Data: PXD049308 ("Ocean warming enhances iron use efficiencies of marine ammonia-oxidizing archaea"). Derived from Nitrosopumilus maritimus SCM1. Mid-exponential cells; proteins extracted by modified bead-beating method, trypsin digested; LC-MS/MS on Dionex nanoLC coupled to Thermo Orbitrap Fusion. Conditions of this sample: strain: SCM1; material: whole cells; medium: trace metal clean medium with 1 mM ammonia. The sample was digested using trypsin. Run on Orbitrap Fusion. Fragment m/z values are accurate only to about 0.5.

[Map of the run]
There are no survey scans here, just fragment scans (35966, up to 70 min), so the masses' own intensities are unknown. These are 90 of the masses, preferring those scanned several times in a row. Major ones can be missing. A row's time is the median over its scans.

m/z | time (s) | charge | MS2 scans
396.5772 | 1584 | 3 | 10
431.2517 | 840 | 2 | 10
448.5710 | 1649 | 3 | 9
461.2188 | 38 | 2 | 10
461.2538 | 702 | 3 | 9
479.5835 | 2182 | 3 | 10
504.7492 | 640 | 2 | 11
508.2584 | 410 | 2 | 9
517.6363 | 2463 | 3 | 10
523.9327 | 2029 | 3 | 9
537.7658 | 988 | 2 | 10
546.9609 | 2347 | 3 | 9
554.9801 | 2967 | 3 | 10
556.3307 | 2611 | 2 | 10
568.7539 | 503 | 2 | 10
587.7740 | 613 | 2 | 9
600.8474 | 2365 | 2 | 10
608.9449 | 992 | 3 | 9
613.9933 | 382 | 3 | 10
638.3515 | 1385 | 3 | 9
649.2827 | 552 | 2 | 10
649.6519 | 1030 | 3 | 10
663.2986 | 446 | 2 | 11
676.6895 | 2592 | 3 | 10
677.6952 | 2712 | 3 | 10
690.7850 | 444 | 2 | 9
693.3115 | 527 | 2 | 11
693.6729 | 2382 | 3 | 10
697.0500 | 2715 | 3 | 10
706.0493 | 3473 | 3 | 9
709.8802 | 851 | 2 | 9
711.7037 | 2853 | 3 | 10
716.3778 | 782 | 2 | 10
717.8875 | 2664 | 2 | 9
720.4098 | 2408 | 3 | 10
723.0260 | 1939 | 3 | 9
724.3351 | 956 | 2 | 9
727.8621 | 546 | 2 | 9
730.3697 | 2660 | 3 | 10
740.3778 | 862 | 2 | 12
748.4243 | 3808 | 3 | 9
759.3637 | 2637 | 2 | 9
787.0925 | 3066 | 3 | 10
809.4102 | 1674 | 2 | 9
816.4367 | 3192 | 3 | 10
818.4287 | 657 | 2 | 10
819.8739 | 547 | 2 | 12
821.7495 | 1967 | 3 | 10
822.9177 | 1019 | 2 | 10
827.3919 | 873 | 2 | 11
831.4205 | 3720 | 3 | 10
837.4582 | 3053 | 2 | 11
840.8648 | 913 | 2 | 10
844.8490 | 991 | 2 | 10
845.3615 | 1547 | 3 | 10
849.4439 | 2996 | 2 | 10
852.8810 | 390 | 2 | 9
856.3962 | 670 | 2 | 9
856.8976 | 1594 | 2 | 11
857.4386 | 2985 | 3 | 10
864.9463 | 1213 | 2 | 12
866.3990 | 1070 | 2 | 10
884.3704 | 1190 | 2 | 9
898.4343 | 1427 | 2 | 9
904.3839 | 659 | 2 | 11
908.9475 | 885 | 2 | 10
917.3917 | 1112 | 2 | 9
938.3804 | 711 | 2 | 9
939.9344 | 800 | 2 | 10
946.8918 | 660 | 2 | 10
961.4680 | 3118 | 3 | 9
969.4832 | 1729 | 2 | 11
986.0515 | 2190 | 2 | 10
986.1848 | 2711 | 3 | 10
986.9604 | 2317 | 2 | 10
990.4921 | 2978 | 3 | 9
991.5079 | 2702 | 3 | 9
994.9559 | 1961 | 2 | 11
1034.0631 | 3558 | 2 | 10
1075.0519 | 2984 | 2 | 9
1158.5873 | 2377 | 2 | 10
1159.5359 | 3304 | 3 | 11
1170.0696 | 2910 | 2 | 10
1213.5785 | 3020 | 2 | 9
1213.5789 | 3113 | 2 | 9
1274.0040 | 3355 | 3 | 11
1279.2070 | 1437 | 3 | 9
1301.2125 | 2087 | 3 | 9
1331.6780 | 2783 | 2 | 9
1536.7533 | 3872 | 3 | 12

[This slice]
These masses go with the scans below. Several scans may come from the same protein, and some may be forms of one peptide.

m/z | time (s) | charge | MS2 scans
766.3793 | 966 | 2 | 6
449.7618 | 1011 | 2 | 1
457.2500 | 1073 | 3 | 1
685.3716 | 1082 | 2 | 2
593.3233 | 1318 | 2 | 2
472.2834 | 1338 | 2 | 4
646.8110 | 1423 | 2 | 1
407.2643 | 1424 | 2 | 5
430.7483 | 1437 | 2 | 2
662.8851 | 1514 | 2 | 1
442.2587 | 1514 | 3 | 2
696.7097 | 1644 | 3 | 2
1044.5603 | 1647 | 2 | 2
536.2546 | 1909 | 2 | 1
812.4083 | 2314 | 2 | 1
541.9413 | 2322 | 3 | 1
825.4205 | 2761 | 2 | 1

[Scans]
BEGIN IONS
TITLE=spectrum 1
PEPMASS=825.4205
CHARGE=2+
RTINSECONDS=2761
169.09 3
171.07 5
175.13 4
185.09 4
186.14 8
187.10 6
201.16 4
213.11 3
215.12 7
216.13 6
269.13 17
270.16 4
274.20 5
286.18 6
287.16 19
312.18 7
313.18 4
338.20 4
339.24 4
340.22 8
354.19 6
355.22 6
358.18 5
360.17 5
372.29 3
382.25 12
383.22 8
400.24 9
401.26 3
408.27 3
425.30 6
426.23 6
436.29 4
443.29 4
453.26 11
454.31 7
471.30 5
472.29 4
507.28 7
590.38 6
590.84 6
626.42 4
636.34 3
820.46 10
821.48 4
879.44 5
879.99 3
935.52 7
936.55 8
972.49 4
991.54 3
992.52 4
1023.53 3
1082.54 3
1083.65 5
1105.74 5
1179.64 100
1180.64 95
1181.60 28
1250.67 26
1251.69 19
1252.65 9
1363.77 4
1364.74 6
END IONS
Assigned peaks:
mz,ion
175.13,y1 +R
436.29,y3 +FN
507.28,y4 +A
636.34,y5 +E
820.46,y7 +AL
935.52,y8 +D
1082.54,y9 +F
1179.64,y10 +P
590.38,y10(2+)
1250.67,y11 +A
1363.77,y12 +L
186.14,b2 +AN
287.16,b3 +T
400.24,b4 +L
471.30,b5 +A
169.09,b2-NH3
269.13,b3-H2O
382.25,b4-H2O
453.26,b5-H2O
372.29,a4
443.29,a5
401.26,b4 isotope
821.48,y7 isotope
1251.69,y11 isotope
Shortlist:
- ANTLAPFDALEAFNR | 0.99
From: Glutamate--tRNA ligase (gltX, A9A423)

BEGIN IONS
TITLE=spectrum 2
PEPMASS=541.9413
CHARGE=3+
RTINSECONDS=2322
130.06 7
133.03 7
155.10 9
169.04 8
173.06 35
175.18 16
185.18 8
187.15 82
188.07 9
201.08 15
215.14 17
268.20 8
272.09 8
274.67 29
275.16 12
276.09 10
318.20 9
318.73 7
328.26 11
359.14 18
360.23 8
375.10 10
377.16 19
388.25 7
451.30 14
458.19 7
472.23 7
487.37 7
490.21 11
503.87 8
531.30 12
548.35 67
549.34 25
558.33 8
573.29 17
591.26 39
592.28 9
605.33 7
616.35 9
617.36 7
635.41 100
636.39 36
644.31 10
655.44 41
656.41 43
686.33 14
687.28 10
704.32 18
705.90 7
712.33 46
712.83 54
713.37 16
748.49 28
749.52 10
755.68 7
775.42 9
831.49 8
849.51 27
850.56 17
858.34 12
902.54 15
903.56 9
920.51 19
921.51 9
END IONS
Assigned peaks:
mz,ion
175.18,y1 +R
451.30,y3 +YI
548.35,y4 +P
274.67,y4(2+)
635.41,y5 +S
318.20,y5(2+)
748.49,y6 +I
849.51,y7 +T
920.51,y8 +A
215.14,b2 +DV
375.10,b3 +C[+57.0215]
490.21,b4 +D
591.26,b5 +T
704.32,b6 +I
775.42,b7 +A
388.25,b7(2+)
531.30,y4-NH3
831.49,y7-H2O
902.54,y8-H2O
472.23,b4-H2O
573.29,b5-H2O
686.33,b6-H2O
187.15,a2
549.34,y4 isotope
592.28,b5 isotope
636.39,y5 isotope
749.52,y6 isotope
850.56,y7 isotope
903.56,y8-H2O isotope
921.51,y8 isotope
Shortlist:
- DVC[+57.0215]DTIATISPYIR | 0.99
From: Uncharacterized protein (Nmar_1059, A9A4H7)

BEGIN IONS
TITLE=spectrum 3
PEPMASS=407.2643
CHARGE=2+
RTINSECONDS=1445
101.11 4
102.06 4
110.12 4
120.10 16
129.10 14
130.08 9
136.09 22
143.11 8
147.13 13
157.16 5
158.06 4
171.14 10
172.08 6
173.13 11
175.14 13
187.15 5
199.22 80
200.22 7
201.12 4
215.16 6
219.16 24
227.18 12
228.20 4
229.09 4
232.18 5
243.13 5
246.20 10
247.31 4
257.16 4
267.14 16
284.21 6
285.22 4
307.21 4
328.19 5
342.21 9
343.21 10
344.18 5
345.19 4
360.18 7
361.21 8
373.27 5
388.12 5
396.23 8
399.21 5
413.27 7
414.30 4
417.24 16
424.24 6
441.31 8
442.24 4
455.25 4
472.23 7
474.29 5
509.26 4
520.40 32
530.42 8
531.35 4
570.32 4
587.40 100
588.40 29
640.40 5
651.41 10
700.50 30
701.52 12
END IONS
Assigned peaks:
mz,ion
147.13,y1 +K
246.20,y2 +V
360.18,y3 +N
417.24,y4 +G
530.42,y5 +L
587.40,y6 +G
700.50,y7 +L
227.18,b2 +LL
284.21,b3 +G
129.10,y1-H2O
342.21,y3-H2O
343.21,y3-NH3
570.32,y6-NH3
267.14,b3-NH3
199.22,a2
588.40,y6 isotope
701.52,y7 isotope
Shortlist:
- LLGLGNVK | 0.99
From: Glutamate--tRNA ligase (gltX, A9A423)

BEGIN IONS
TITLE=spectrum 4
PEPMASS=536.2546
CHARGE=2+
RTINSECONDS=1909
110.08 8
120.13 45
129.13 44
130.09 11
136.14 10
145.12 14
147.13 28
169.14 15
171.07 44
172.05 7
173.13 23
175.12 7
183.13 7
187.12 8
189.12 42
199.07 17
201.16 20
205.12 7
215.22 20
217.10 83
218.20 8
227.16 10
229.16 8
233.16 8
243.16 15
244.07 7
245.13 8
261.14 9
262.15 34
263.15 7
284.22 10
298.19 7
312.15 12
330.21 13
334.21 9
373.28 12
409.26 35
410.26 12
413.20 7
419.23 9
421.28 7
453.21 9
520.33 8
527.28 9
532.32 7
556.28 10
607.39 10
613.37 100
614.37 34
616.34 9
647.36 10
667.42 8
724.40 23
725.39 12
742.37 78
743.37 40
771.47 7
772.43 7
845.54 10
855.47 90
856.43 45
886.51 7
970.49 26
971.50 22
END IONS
Assigned peaks:
mz,ion
147.13,y1 +K
262.15,y2 +D
409.26,y3 +F
556.28,y4 +F
613.37,y5 +G
742.37,y6 +E
855.47,y7 +L
970.49,y8 +D
217.10,b2 +TD
330.21,b3 +L
129.13,y1-H2O
245.13,y2-NH3
298.19,y5-H2O(2+)
724.40,y6-H2O
199.07,b2-H2O
312.15,b3-H2O
189.12,a2
527.28,precursor-H2O(2+)
120.13,Imm-F
410.26,y3 isotope
614.37,y5 isotope
743.37,y6 isotope
856.43,y7 isotope
Shortlist:
- TDLEGFFDK | 0.99
From: Uncharacterized protein (Nmar_1059, A9A4H7)

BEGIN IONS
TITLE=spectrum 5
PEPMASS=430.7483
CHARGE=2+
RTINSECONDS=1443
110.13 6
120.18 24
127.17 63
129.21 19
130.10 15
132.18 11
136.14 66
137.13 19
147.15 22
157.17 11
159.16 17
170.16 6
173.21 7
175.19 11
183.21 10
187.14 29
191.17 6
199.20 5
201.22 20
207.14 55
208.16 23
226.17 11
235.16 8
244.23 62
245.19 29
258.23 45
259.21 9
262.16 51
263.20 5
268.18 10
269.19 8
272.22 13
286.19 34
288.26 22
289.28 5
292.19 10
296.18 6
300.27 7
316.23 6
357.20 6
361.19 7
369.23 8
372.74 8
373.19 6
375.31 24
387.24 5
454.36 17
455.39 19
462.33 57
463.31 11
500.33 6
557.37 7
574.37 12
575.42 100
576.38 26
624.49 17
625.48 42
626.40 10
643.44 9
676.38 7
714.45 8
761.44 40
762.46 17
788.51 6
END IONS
Assigned peaks:
mz,ion
147.15,y1 +K
262.16,y2 +D
375.31,y3 +I
462.33,y4 +S
575.42,y5 +I
288.26,y5(2+)
761.44,y6 +W
286.19,b2 +VW
714.45,b6
129.21,y1-H2O
357.20,y3-H2O
557.37,y5-H2O
268.18,b2-H2O
258.23,a2
159.16,Imm-W
463.31,y4 isotope
576.38,y5 isotope
762.46,y6 isotope
Shortlist:
- VWISIDK | 0.99
From: Uncharacterized protein (Nmar_1059, A9A4H7)

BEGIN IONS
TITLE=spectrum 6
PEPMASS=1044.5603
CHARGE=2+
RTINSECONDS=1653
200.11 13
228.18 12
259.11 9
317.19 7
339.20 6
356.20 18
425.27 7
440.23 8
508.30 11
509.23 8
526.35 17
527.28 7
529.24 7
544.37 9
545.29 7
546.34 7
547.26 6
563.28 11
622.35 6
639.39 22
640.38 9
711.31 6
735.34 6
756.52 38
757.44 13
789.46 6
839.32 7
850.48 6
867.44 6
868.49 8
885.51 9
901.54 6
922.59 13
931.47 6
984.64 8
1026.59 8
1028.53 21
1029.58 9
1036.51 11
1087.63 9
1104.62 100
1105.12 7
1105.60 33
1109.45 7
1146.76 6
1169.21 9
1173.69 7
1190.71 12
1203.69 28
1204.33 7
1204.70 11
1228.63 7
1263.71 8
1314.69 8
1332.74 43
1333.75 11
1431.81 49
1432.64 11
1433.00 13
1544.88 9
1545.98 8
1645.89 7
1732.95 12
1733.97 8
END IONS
Assigned peaks:
mz,ion
317.19,y3 +LGK
546.34,y5 +ND
1104.62,y10
1203.69,y11 +V
1332.74,y12 +E
1431.81,y13 +V
1544.88,y14 +I
1645.89,y15 +T
1732.95,y16 +S
228.18,b2 +NL
356.20,b3 +Q
544.37,b5 +ST
885.51,b8 +IVE
984.64,b9 +V
529.24,y5-NH3
1087.63,y10-NH3
339.20,b3-NH3
425.27,b4-H2O
526.35,b5-H2O
639.39,b6-H2O
867.44,b8-H2O
868.49,b8-NH3
200.11,a2
756.52,y7 or b7
1333.75,y12 isotope
1432.64,y13 isotope
1545.98,y14 isotope
1733.97,y16 isotope
Shortlist:
- NLQSTIVEVPNHPINDLGK | 0.99
From: Glutamate--tRNA ligase (gltX, A9A423)

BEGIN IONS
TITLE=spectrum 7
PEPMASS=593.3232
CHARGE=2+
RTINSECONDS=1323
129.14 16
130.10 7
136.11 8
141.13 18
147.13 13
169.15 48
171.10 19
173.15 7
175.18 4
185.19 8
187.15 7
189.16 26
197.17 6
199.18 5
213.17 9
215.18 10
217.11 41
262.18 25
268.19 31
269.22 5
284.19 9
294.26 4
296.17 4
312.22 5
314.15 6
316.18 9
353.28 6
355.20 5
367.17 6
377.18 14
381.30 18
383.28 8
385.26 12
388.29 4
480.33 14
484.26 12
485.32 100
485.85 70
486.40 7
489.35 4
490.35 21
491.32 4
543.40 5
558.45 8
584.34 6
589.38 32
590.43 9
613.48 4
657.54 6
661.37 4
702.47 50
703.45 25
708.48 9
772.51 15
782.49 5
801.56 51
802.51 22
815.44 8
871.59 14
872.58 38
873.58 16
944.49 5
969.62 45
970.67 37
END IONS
Assigned peaks:
mz,ion
147.13,y1 +K
262.18,y2 +D
377.18,y3 +D
490.35,y4 +I
589.38,y5 +V
702.47,y6 +I
801.56,y7 +V
872.58,y8 +A
969.62,y9 +P
485.32,y9(2+)
217.11,b2 +TD
314.15,b3 +P
385.26,b4 +A
484.26,b5 +V
129.14,y1-H2O
199.18,b2-H2O
296.17,b3-H2O
367.17,b4-H2O
189.16,a2
584.34,precursor-H2O(2+)
491.32,y4 isotope
590.43,y5 isotope
703.45,y6 isotope
802.51,y7 isotope
873.58,y8 isotope
Shortlist:
- TDPAVIVIDDK | 0.99
From: Cobalamin (Vitamin B12) biosynthesis CbiG protein (Nmar_0082, A9A121)

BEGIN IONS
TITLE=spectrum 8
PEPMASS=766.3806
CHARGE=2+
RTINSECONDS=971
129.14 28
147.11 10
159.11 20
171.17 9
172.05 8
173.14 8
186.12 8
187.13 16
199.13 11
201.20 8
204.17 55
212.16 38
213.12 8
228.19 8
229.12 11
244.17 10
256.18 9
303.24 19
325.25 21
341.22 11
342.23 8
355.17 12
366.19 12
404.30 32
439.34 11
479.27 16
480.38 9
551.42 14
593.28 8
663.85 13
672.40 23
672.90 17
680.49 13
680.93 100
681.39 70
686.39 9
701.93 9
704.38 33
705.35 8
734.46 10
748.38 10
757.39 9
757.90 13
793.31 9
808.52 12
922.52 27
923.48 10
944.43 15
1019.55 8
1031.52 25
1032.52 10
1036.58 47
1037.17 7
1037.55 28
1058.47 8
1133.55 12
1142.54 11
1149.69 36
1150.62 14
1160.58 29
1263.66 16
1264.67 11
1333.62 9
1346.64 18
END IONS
Assigned peaks:
mz,ion
147.11,y1 +K
204.17,y2 +G
303.24,y3 +V
404.30,y4 +T
551.42,y5 +F
680.49,y6 +E
808.52,y7 +Q
922.52,y8 +N
1036.58,y9 +N
1149.69,y10 +L
1263.66,y11 +N
680.93,y12(2+) +P
129.14,y1-H2O
186.12,y2-H2O
187.13,y2-NH3
1019.55,y9-NH3
366.19,b4-NH3
479.27,b5-NH3
593.28,b6-NH3
355.17,a4
757.39,precursor-H2O(2+)
923.48,y8 isotope
1150.62,y10 isotope
1264.67,y11 isotope
Shortlist:
- GNPNLNNQEFTVGK | 0.99
From: Uncharacterized protein (Nmar_1363, A9A2M0)

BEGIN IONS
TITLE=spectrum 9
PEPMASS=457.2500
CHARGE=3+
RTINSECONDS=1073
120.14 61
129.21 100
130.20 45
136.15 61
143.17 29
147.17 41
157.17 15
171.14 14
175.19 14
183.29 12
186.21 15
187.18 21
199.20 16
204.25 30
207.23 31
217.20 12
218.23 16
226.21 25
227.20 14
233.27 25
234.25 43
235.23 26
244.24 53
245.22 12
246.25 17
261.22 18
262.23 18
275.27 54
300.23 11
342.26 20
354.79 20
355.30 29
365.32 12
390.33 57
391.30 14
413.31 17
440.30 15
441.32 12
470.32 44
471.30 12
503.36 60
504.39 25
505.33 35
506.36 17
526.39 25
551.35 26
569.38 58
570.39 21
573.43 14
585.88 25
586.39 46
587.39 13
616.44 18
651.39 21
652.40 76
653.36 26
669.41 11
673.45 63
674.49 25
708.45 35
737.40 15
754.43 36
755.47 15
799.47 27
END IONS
Assigned peaks:
mz,ion
147.17,y1 +K
204.25,y2 +G
275.27,y3 +A
390.33,y4 +D
503.36,y5 +I
616.44,y6 +L
673.45,y7 +G
226.21,b2 +KP
355.30,b3 +E
470.32,b4 +D
569.38,b5 +V
754.43,b7 +QG
129.21,y1-H2O
186.21,y2-H2O
187.18,y2-NH3
551.35,b5-H2O
391.30,y4 isotope
471.30,b4 isotope
504.39,y5 isotope
570.39,b5 isotope
674.49,y7 isotope
755.47,b7 isotope
Shortlist:
- KPEDVQGLIDAGK | 0.99
From: Cobalamin (Vitamin B12) biosynthesis CbiG protein (Nmar_0082, A9A121)

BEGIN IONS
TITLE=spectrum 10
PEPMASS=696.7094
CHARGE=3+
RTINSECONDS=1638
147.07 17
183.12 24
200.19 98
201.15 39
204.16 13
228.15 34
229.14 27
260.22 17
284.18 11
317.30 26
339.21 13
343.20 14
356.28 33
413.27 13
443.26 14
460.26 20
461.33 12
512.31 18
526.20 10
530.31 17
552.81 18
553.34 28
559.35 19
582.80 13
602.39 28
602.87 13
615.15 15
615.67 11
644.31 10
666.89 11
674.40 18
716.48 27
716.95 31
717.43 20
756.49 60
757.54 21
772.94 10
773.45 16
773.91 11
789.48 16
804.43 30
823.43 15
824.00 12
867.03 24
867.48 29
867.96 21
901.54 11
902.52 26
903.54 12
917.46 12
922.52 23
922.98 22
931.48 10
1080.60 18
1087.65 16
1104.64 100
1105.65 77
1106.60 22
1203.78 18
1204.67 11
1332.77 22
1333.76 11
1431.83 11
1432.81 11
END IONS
The same neutral mass as scan 6, at another charge and at about the same time. Recurring here: scan 6's b2, b3, y3, y10, y11 and y13.
Assigned peaks:
mz,ion
147.07,y1 +K
204.16,y2 +G
317.30,y3 +L
1104.64,y10
552.81,y10(2+)
1203.78,y11 +V
602.39,y11(2+)
1431.83,y13 +VE
716.48,y13(2+)
772.94,y14(2+) +I
823.43,y15(2+) +T
867.03,y16(2+) +S
931.48,y17(2+) +Q
228.15,b2 +NL
356.28,b3 +Q
443.26,b4 +S
1087.65,y10-NH3
339.21,b3-NH3
200.19,a2
666.89,y12(2+) or b12(2+)
756.49,y7 or b7
1332.77,y12 or b12
1105.65,y10 isotope
1204.67,y11 isotope
1432.81,y13 isotope
Shortlist:
- NLQSTIVEVPNHPINDLGK | 0.99
From: Glutamate--tRNA ligase (gltX, A9A423)

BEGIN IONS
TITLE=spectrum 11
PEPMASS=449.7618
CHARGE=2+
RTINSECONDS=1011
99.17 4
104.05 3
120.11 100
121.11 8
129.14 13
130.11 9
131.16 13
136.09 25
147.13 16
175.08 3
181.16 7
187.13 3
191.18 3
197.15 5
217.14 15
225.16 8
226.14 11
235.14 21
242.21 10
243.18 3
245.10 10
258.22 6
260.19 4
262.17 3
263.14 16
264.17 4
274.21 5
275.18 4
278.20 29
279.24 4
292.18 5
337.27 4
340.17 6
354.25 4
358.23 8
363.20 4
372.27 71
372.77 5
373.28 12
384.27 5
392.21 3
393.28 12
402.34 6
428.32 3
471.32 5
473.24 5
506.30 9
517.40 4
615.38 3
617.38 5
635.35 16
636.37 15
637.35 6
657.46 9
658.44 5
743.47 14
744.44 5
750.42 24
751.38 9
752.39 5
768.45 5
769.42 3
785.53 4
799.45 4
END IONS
Assigned peaks:
mz,ion
147.13,y1 +K
372.27,y3 +PQ
471.32,y4 +V
657.46,y5 +W
785.53,y6 +Q
393.28,y6(2+)
242.21,b2 +IQ
428.32,b3 +W
129.14,y1-H2O
258.22,y2-NH3
354.25,y3-H2O
768.45,y6-NH3
225.16,b2-NH3
658.44,y5 isotope
Shortlist:
- IQWVPQK | 0.99
From: Glutamate--tRNA ligase (gltX, A9A423)

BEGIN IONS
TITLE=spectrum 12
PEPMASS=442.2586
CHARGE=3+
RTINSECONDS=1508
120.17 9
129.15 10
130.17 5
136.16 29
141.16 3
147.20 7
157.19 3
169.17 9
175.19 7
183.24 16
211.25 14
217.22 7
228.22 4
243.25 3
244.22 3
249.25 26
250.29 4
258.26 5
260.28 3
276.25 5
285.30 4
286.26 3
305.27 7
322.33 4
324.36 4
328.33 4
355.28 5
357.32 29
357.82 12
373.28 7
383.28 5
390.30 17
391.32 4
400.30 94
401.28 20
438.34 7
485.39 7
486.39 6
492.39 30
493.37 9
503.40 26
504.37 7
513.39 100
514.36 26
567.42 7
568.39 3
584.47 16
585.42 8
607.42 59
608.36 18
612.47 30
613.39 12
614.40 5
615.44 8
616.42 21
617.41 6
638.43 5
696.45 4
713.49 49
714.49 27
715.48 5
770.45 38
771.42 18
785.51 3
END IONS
Assigned peaks:
mz,ion
147.20,y1 +K
276.25,y2 +E
390.30,y3 +N
503.40,y4 +L
616.42,y5 +L
713.49,y6 +P
357.32,y6(2+)
285.30,b2 +RQ
400.30,b3 +D
513.39,b4 +L
612.47,b5 +V
355.28,b6(2+) +P
258.26,y2-H2O
373.28,y3-NH3
383.28,b3-NH3
129.15,y1-H2O or a1
391.32,y3 isotope
401.28,b3 isotope
504.37,y4 isotope
514.36,b4 isotope
613.39,b5 isotope
617.41,y5 isotope
714.49,y6 isotope
Shortlist:
- RQDLVPLLNEK | 0.99
From: Uncharacterized protein (Nmar_1059, A9A4H7)

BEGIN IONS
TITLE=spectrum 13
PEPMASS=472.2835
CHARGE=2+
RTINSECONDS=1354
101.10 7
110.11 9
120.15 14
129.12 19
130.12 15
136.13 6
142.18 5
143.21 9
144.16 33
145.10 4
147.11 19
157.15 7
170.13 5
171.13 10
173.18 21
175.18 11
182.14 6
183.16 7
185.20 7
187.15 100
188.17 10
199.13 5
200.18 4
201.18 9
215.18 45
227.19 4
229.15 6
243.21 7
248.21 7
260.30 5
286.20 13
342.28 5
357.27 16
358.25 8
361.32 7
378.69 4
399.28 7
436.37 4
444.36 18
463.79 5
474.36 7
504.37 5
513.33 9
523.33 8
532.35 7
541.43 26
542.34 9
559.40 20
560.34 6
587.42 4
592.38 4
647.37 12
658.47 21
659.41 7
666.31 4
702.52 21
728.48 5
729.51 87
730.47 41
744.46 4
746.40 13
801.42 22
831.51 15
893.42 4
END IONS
Assigned peaks:
mz,ion
175.18,y1 +R
444.36,y4 +LVG
559.40,y5 +D
658.47,y6 +V
729.51,y7 +A
215.18,b2 +TI
286.20,b3 +A
157.15,y1-H2O
541.43,y5-H2O
187.15,a2
357.27,a4
560.34,y5 isotope
659.41,y6 isotope
730.47,y7 isotope
Shortlist:
- TIAVDLVGR | 0.99
From: Cobalamin (Vitamin B12) biosynthesis CbiG protein (Nmar_0082, A9A121)

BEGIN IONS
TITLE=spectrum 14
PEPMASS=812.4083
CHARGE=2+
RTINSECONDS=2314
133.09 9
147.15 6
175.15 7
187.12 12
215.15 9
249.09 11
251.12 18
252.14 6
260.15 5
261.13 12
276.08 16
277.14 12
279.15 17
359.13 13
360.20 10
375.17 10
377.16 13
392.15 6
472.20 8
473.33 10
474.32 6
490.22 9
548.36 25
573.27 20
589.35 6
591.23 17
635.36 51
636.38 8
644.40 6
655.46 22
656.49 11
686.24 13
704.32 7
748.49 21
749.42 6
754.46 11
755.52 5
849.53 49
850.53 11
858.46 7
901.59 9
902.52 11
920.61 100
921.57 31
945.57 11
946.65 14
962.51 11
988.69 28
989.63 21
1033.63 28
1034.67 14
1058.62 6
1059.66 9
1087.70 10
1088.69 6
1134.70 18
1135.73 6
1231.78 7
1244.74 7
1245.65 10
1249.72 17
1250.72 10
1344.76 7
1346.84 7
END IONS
Same neutral mass as scan 2, at another charge and at about the same time. The peaks in common include that scan's b5, b6, y1, y4, y5, y6, y7 and y8.
Assigned peaks:
mz,ion
175.15,y1 +R
548.36,y4 +PYI
635.36,y5 +S
748.49,y6 +I
849.53,y7 +T
920.61,y8 +A
1033.63,y9 +I
1134.70,y10 +T
1249.72,y11 +D
215.15,b2 +DV
375.17,b3 +C[+57.0215]
490.22,b4 +D
591.23,b5 +T
704.32,b6 +I
902.52,y8-H2O
1231.78,y11-H2O
472.20,b4-H2O
573.27,b5-H2O
686.24,b6-H2O
858.46,b8-H2O
1058.62,b10-H2O
187.12,a2
636.38,y5 isotope
749.42,y6 isotope
850.53,y7 isotope
921.57,y8 isotope
1034.67,y9 isotope
1135.73,y10 isotope
1250.72,y11 isotope
Shortlist:
- DVC[+57.0215]DTIATISPYIR | 0.99
From: Uncharacterized protein (Nmar_1059, A9A4H7)

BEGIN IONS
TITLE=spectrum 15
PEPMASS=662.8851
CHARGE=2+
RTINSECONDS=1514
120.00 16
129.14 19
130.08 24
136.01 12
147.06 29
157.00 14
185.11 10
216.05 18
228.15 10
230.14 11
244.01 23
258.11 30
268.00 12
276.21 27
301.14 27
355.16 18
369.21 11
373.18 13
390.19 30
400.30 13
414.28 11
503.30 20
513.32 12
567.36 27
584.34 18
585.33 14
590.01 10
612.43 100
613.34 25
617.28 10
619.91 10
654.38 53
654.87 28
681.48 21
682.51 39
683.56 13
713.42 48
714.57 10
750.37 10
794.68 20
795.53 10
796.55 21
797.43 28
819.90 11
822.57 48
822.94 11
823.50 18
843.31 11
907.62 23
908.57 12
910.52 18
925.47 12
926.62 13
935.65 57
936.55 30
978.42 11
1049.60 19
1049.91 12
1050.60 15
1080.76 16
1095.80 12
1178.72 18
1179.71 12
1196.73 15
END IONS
Same neutral mass as scan 12, at another charge and at about the same time. Shared peaks include that scan's b3, b4, b5, y1, y2, y3, y4 and y6.
Assigned peaks:
mz,ion
147.06,y1 +K
276.21,y2 +E
390.19,y3 +N
503.30,y4 +L
713.42,y6 +PL
925.47,y8 +LV
400.30,b3 +RQD
513.32,b4 +L
612.43,b5 +V
822.57,b7 +PL
935.65,b8 +L
1049.60,b9 +N
1178.72,b10 +E
590.01,b10(2+)
130.08,y1-NH3
373.18,y3-NH3
129.14,a1 or y1-H2O
907.62,y8-H2O or a8
613.34,b5 isotope
714.57,y6 isotope
936.55,b8 isotope
1179.71,b10 isotope
Shortlist:
- RQDLVPLLNEK | 0.99
From: Uncharacterized protein (Nmar_1059, A9A4H7)

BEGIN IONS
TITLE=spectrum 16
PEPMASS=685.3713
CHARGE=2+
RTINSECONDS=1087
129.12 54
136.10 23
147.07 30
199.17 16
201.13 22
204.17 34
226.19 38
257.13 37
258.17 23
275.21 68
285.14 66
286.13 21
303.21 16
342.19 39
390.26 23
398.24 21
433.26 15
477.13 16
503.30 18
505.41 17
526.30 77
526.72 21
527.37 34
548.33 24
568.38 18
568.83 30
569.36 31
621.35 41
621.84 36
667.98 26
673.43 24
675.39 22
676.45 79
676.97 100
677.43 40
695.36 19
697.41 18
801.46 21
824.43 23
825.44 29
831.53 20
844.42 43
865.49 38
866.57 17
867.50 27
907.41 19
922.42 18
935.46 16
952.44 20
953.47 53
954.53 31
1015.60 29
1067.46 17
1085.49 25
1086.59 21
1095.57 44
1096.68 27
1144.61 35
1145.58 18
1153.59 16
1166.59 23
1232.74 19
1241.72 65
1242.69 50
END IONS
The same neutral mass as scan 9, in a different charge state and at about the same time. Recurring here: that scan's b2, b5, y1, y2, y3, y4, y5 and y7.
Assigned peaks:
mz,ion
147.07,y1 +K
204.17,y2 +G
275.21,y3 +A
390.26,y4 +D
503.30,y5 +I
673.43,y7 +GL
801.46,y8 +Q
1015.60,y10 +DV
1144.61,y11 +E
1241.72,y12 +P
621.35,y12(2+)
226.19,b2 +KP
569.36,b5 +EDV
697.41,b6 +Q
867.50,b8 +GL
1095.57,b10 +ID
548.33,b10(2+)
1166.59,b11 +A
129.12,y1-H2O
257.13,y3-H2O
676.45,precursor-H2O(2+)
1096.68,b10 isotope
1145.58,y11 isotope
1242.69,y12 isotope
Shortlist:
- KPEDVQGLIDAGK | 0.99
From: Cobalamin (Vitamin B12) biosynthesis CbiG protein (Nmar_0082, A9A121)

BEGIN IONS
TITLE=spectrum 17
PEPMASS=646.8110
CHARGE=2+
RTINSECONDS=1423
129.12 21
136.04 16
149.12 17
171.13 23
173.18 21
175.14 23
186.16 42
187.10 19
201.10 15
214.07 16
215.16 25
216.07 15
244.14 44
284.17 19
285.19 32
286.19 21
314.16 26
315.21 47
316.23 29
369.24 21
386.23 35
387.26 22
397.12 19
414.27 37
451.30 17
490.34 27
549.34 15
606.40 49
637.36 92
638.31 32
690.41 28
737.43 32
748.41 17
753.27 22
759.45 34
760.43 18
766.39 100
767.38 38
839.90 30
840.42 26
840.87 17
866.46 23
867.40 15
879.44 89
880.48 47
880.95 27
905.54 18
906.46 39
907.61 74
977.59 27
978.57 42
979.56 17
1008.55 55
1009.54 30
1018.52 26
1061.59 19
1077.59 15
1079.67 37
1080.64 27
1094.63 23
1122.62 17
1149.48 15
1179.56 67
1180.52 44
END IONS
Assigned peaks:
mz,ion
175.14,y1 +R
451.30,y3 +FE
637.36,y5 +GE
766.39,y6 +E
879.44,y7 +L
1008.55,y8 +E
1122.62,y9 +N
1179.56,y10 +G
171.13,b2 +IG
285.19,b3 +N
414.27,b4 +E
748.41,y6-H2O
386.23,a4
767.38,y6 isotope
880.48,y7 isotope
1009.54,y8 isotope
1180.52,y10 isotope
Shortlist:
- IGNELEGEFER | 0.99
From: Glutamate--tRNA ligase (gltX, A9A423)

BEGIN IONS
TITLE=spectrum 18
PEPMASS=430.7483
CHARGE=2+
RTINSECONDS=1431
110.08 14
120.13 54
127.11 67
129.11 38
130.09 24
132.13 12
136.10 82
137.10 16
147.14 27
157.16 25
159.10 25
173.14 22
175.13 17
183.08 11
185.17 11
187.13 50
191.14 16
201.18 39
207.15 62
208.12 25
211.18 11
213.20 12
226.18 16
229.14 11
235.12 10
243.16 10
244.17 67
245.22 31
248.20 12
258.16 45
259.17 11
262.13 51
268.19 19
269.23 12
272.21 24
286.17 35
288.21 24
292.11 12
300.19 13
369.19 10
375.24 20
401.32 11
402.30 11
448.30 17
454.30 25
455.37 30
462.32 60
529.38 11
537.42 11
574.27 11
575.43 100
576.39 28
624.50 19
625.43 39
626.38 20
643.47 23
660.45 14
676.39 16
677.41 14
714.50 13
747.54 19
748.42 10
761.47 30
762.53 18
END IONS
Same precursor as scan 5 and at about the same time. The peaks in common include scan 5's b6, y1, y2, y3, y4, y5, y5(2+) and y6.
Assigned peaks:
mz,ion
147.14,y1 +K
262.13,y2 +D
375.24,y3 +I
462.32,y4 +S
575.43,y5 +I
288.21,y5(2+)
761.47,y6 +W
286.17,b2 +VW
714.50,b6
129.11,y1-H2O
268.19,b2-H2O
258.16,a2
159.10,Imm-W
576.39,y5 isotope
762.53,y6 isotope
Shortlist:
- VWISIDK | 0.99
From: Uncharacterized protein (Nmar_1059, A9A4H7)

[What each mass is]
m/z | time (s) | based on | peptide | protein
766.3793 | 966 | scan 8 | GNPNLNNQEFTVGK | Uncharacterized protein (A9A2M0)
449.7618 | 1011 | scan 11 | IQWVPQK | gltX
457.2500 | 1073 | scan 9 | KPEDVQGLIDAGK | Cobalamin (Vitamin B12) biosynthesis CbiG protein (A9A121)
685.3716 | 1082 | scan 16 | KPEDVQGLIDAGK | Cobalamin (Vitamin B12) biosynthesis CbiG protein (A9A121)
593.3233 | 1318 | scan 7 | TDPAVIVIDDK | Cobalamin (Vitamin B12) biosynthesis CbiG protein (A9A121)
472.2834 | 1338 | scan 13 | TIAVDLVGR | Cobalamin (Vitamin B12) biosynthesis CbiG protein (A9A121)
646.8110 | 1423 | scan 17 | IGNELEGEFER | gltX
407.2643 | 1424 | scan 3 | LLGLGNVK | gltX
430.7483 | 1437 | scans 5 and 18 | VWISIDK | Uncharacterized protein (A9A4H7)
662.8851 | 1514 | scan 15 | RQDLVPLLNEK | Uncharacterized protein (A9A4H7)
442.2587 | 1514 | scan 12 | RQDLVPLLNEK | Uncharacterized protein (A9A4H7)
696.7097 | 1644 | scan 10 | NLQSTIVEVPNHPINDLGK | gltX
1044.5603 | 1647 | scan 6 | NLQSTIVEVPNHPINDLGK | gltX
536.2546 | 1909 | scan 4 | TDLEGFFDK | Uncharacterized protein (A9A4H7)
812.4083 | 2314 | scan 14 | DVC[+57.0215]DTIATISPYIR | Uncharacterized protein (A9A4H7)
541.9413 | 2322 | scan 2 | DVC[+57.0215]DTIATISPYIR | Uncharacterized protein (A9A4H7)
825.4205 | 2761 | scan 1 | ANTLAPFDALEAFNR | gltX

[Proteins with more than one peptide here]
- Scans 1, 3, 6, 10, 11 and 17: 5 peptides of Glutamate--tRNA ligase (gltX, A9A423). These scans cover residues 385-399, 422-440, 467-474, 478-488 and 498-504 of its 569 residues.
- Scans 2, 4, 5, 12, 14, 15 and 18: 4 peptides of Uncharacterized protein (Nmar_1059, A9A4H7). These scans cover residues 8-21, 38-48, 61-69 and 96-102 of its 124 residues.
- Scans 7, 9, 13 and 16: 3 peptides of Cobalamin (Vitamin B12) biosynthesis CbiG protein (Nmar_0082, A9A121). These scans cover residues 85-95, 136-144 and 270-282 of its 350 residues.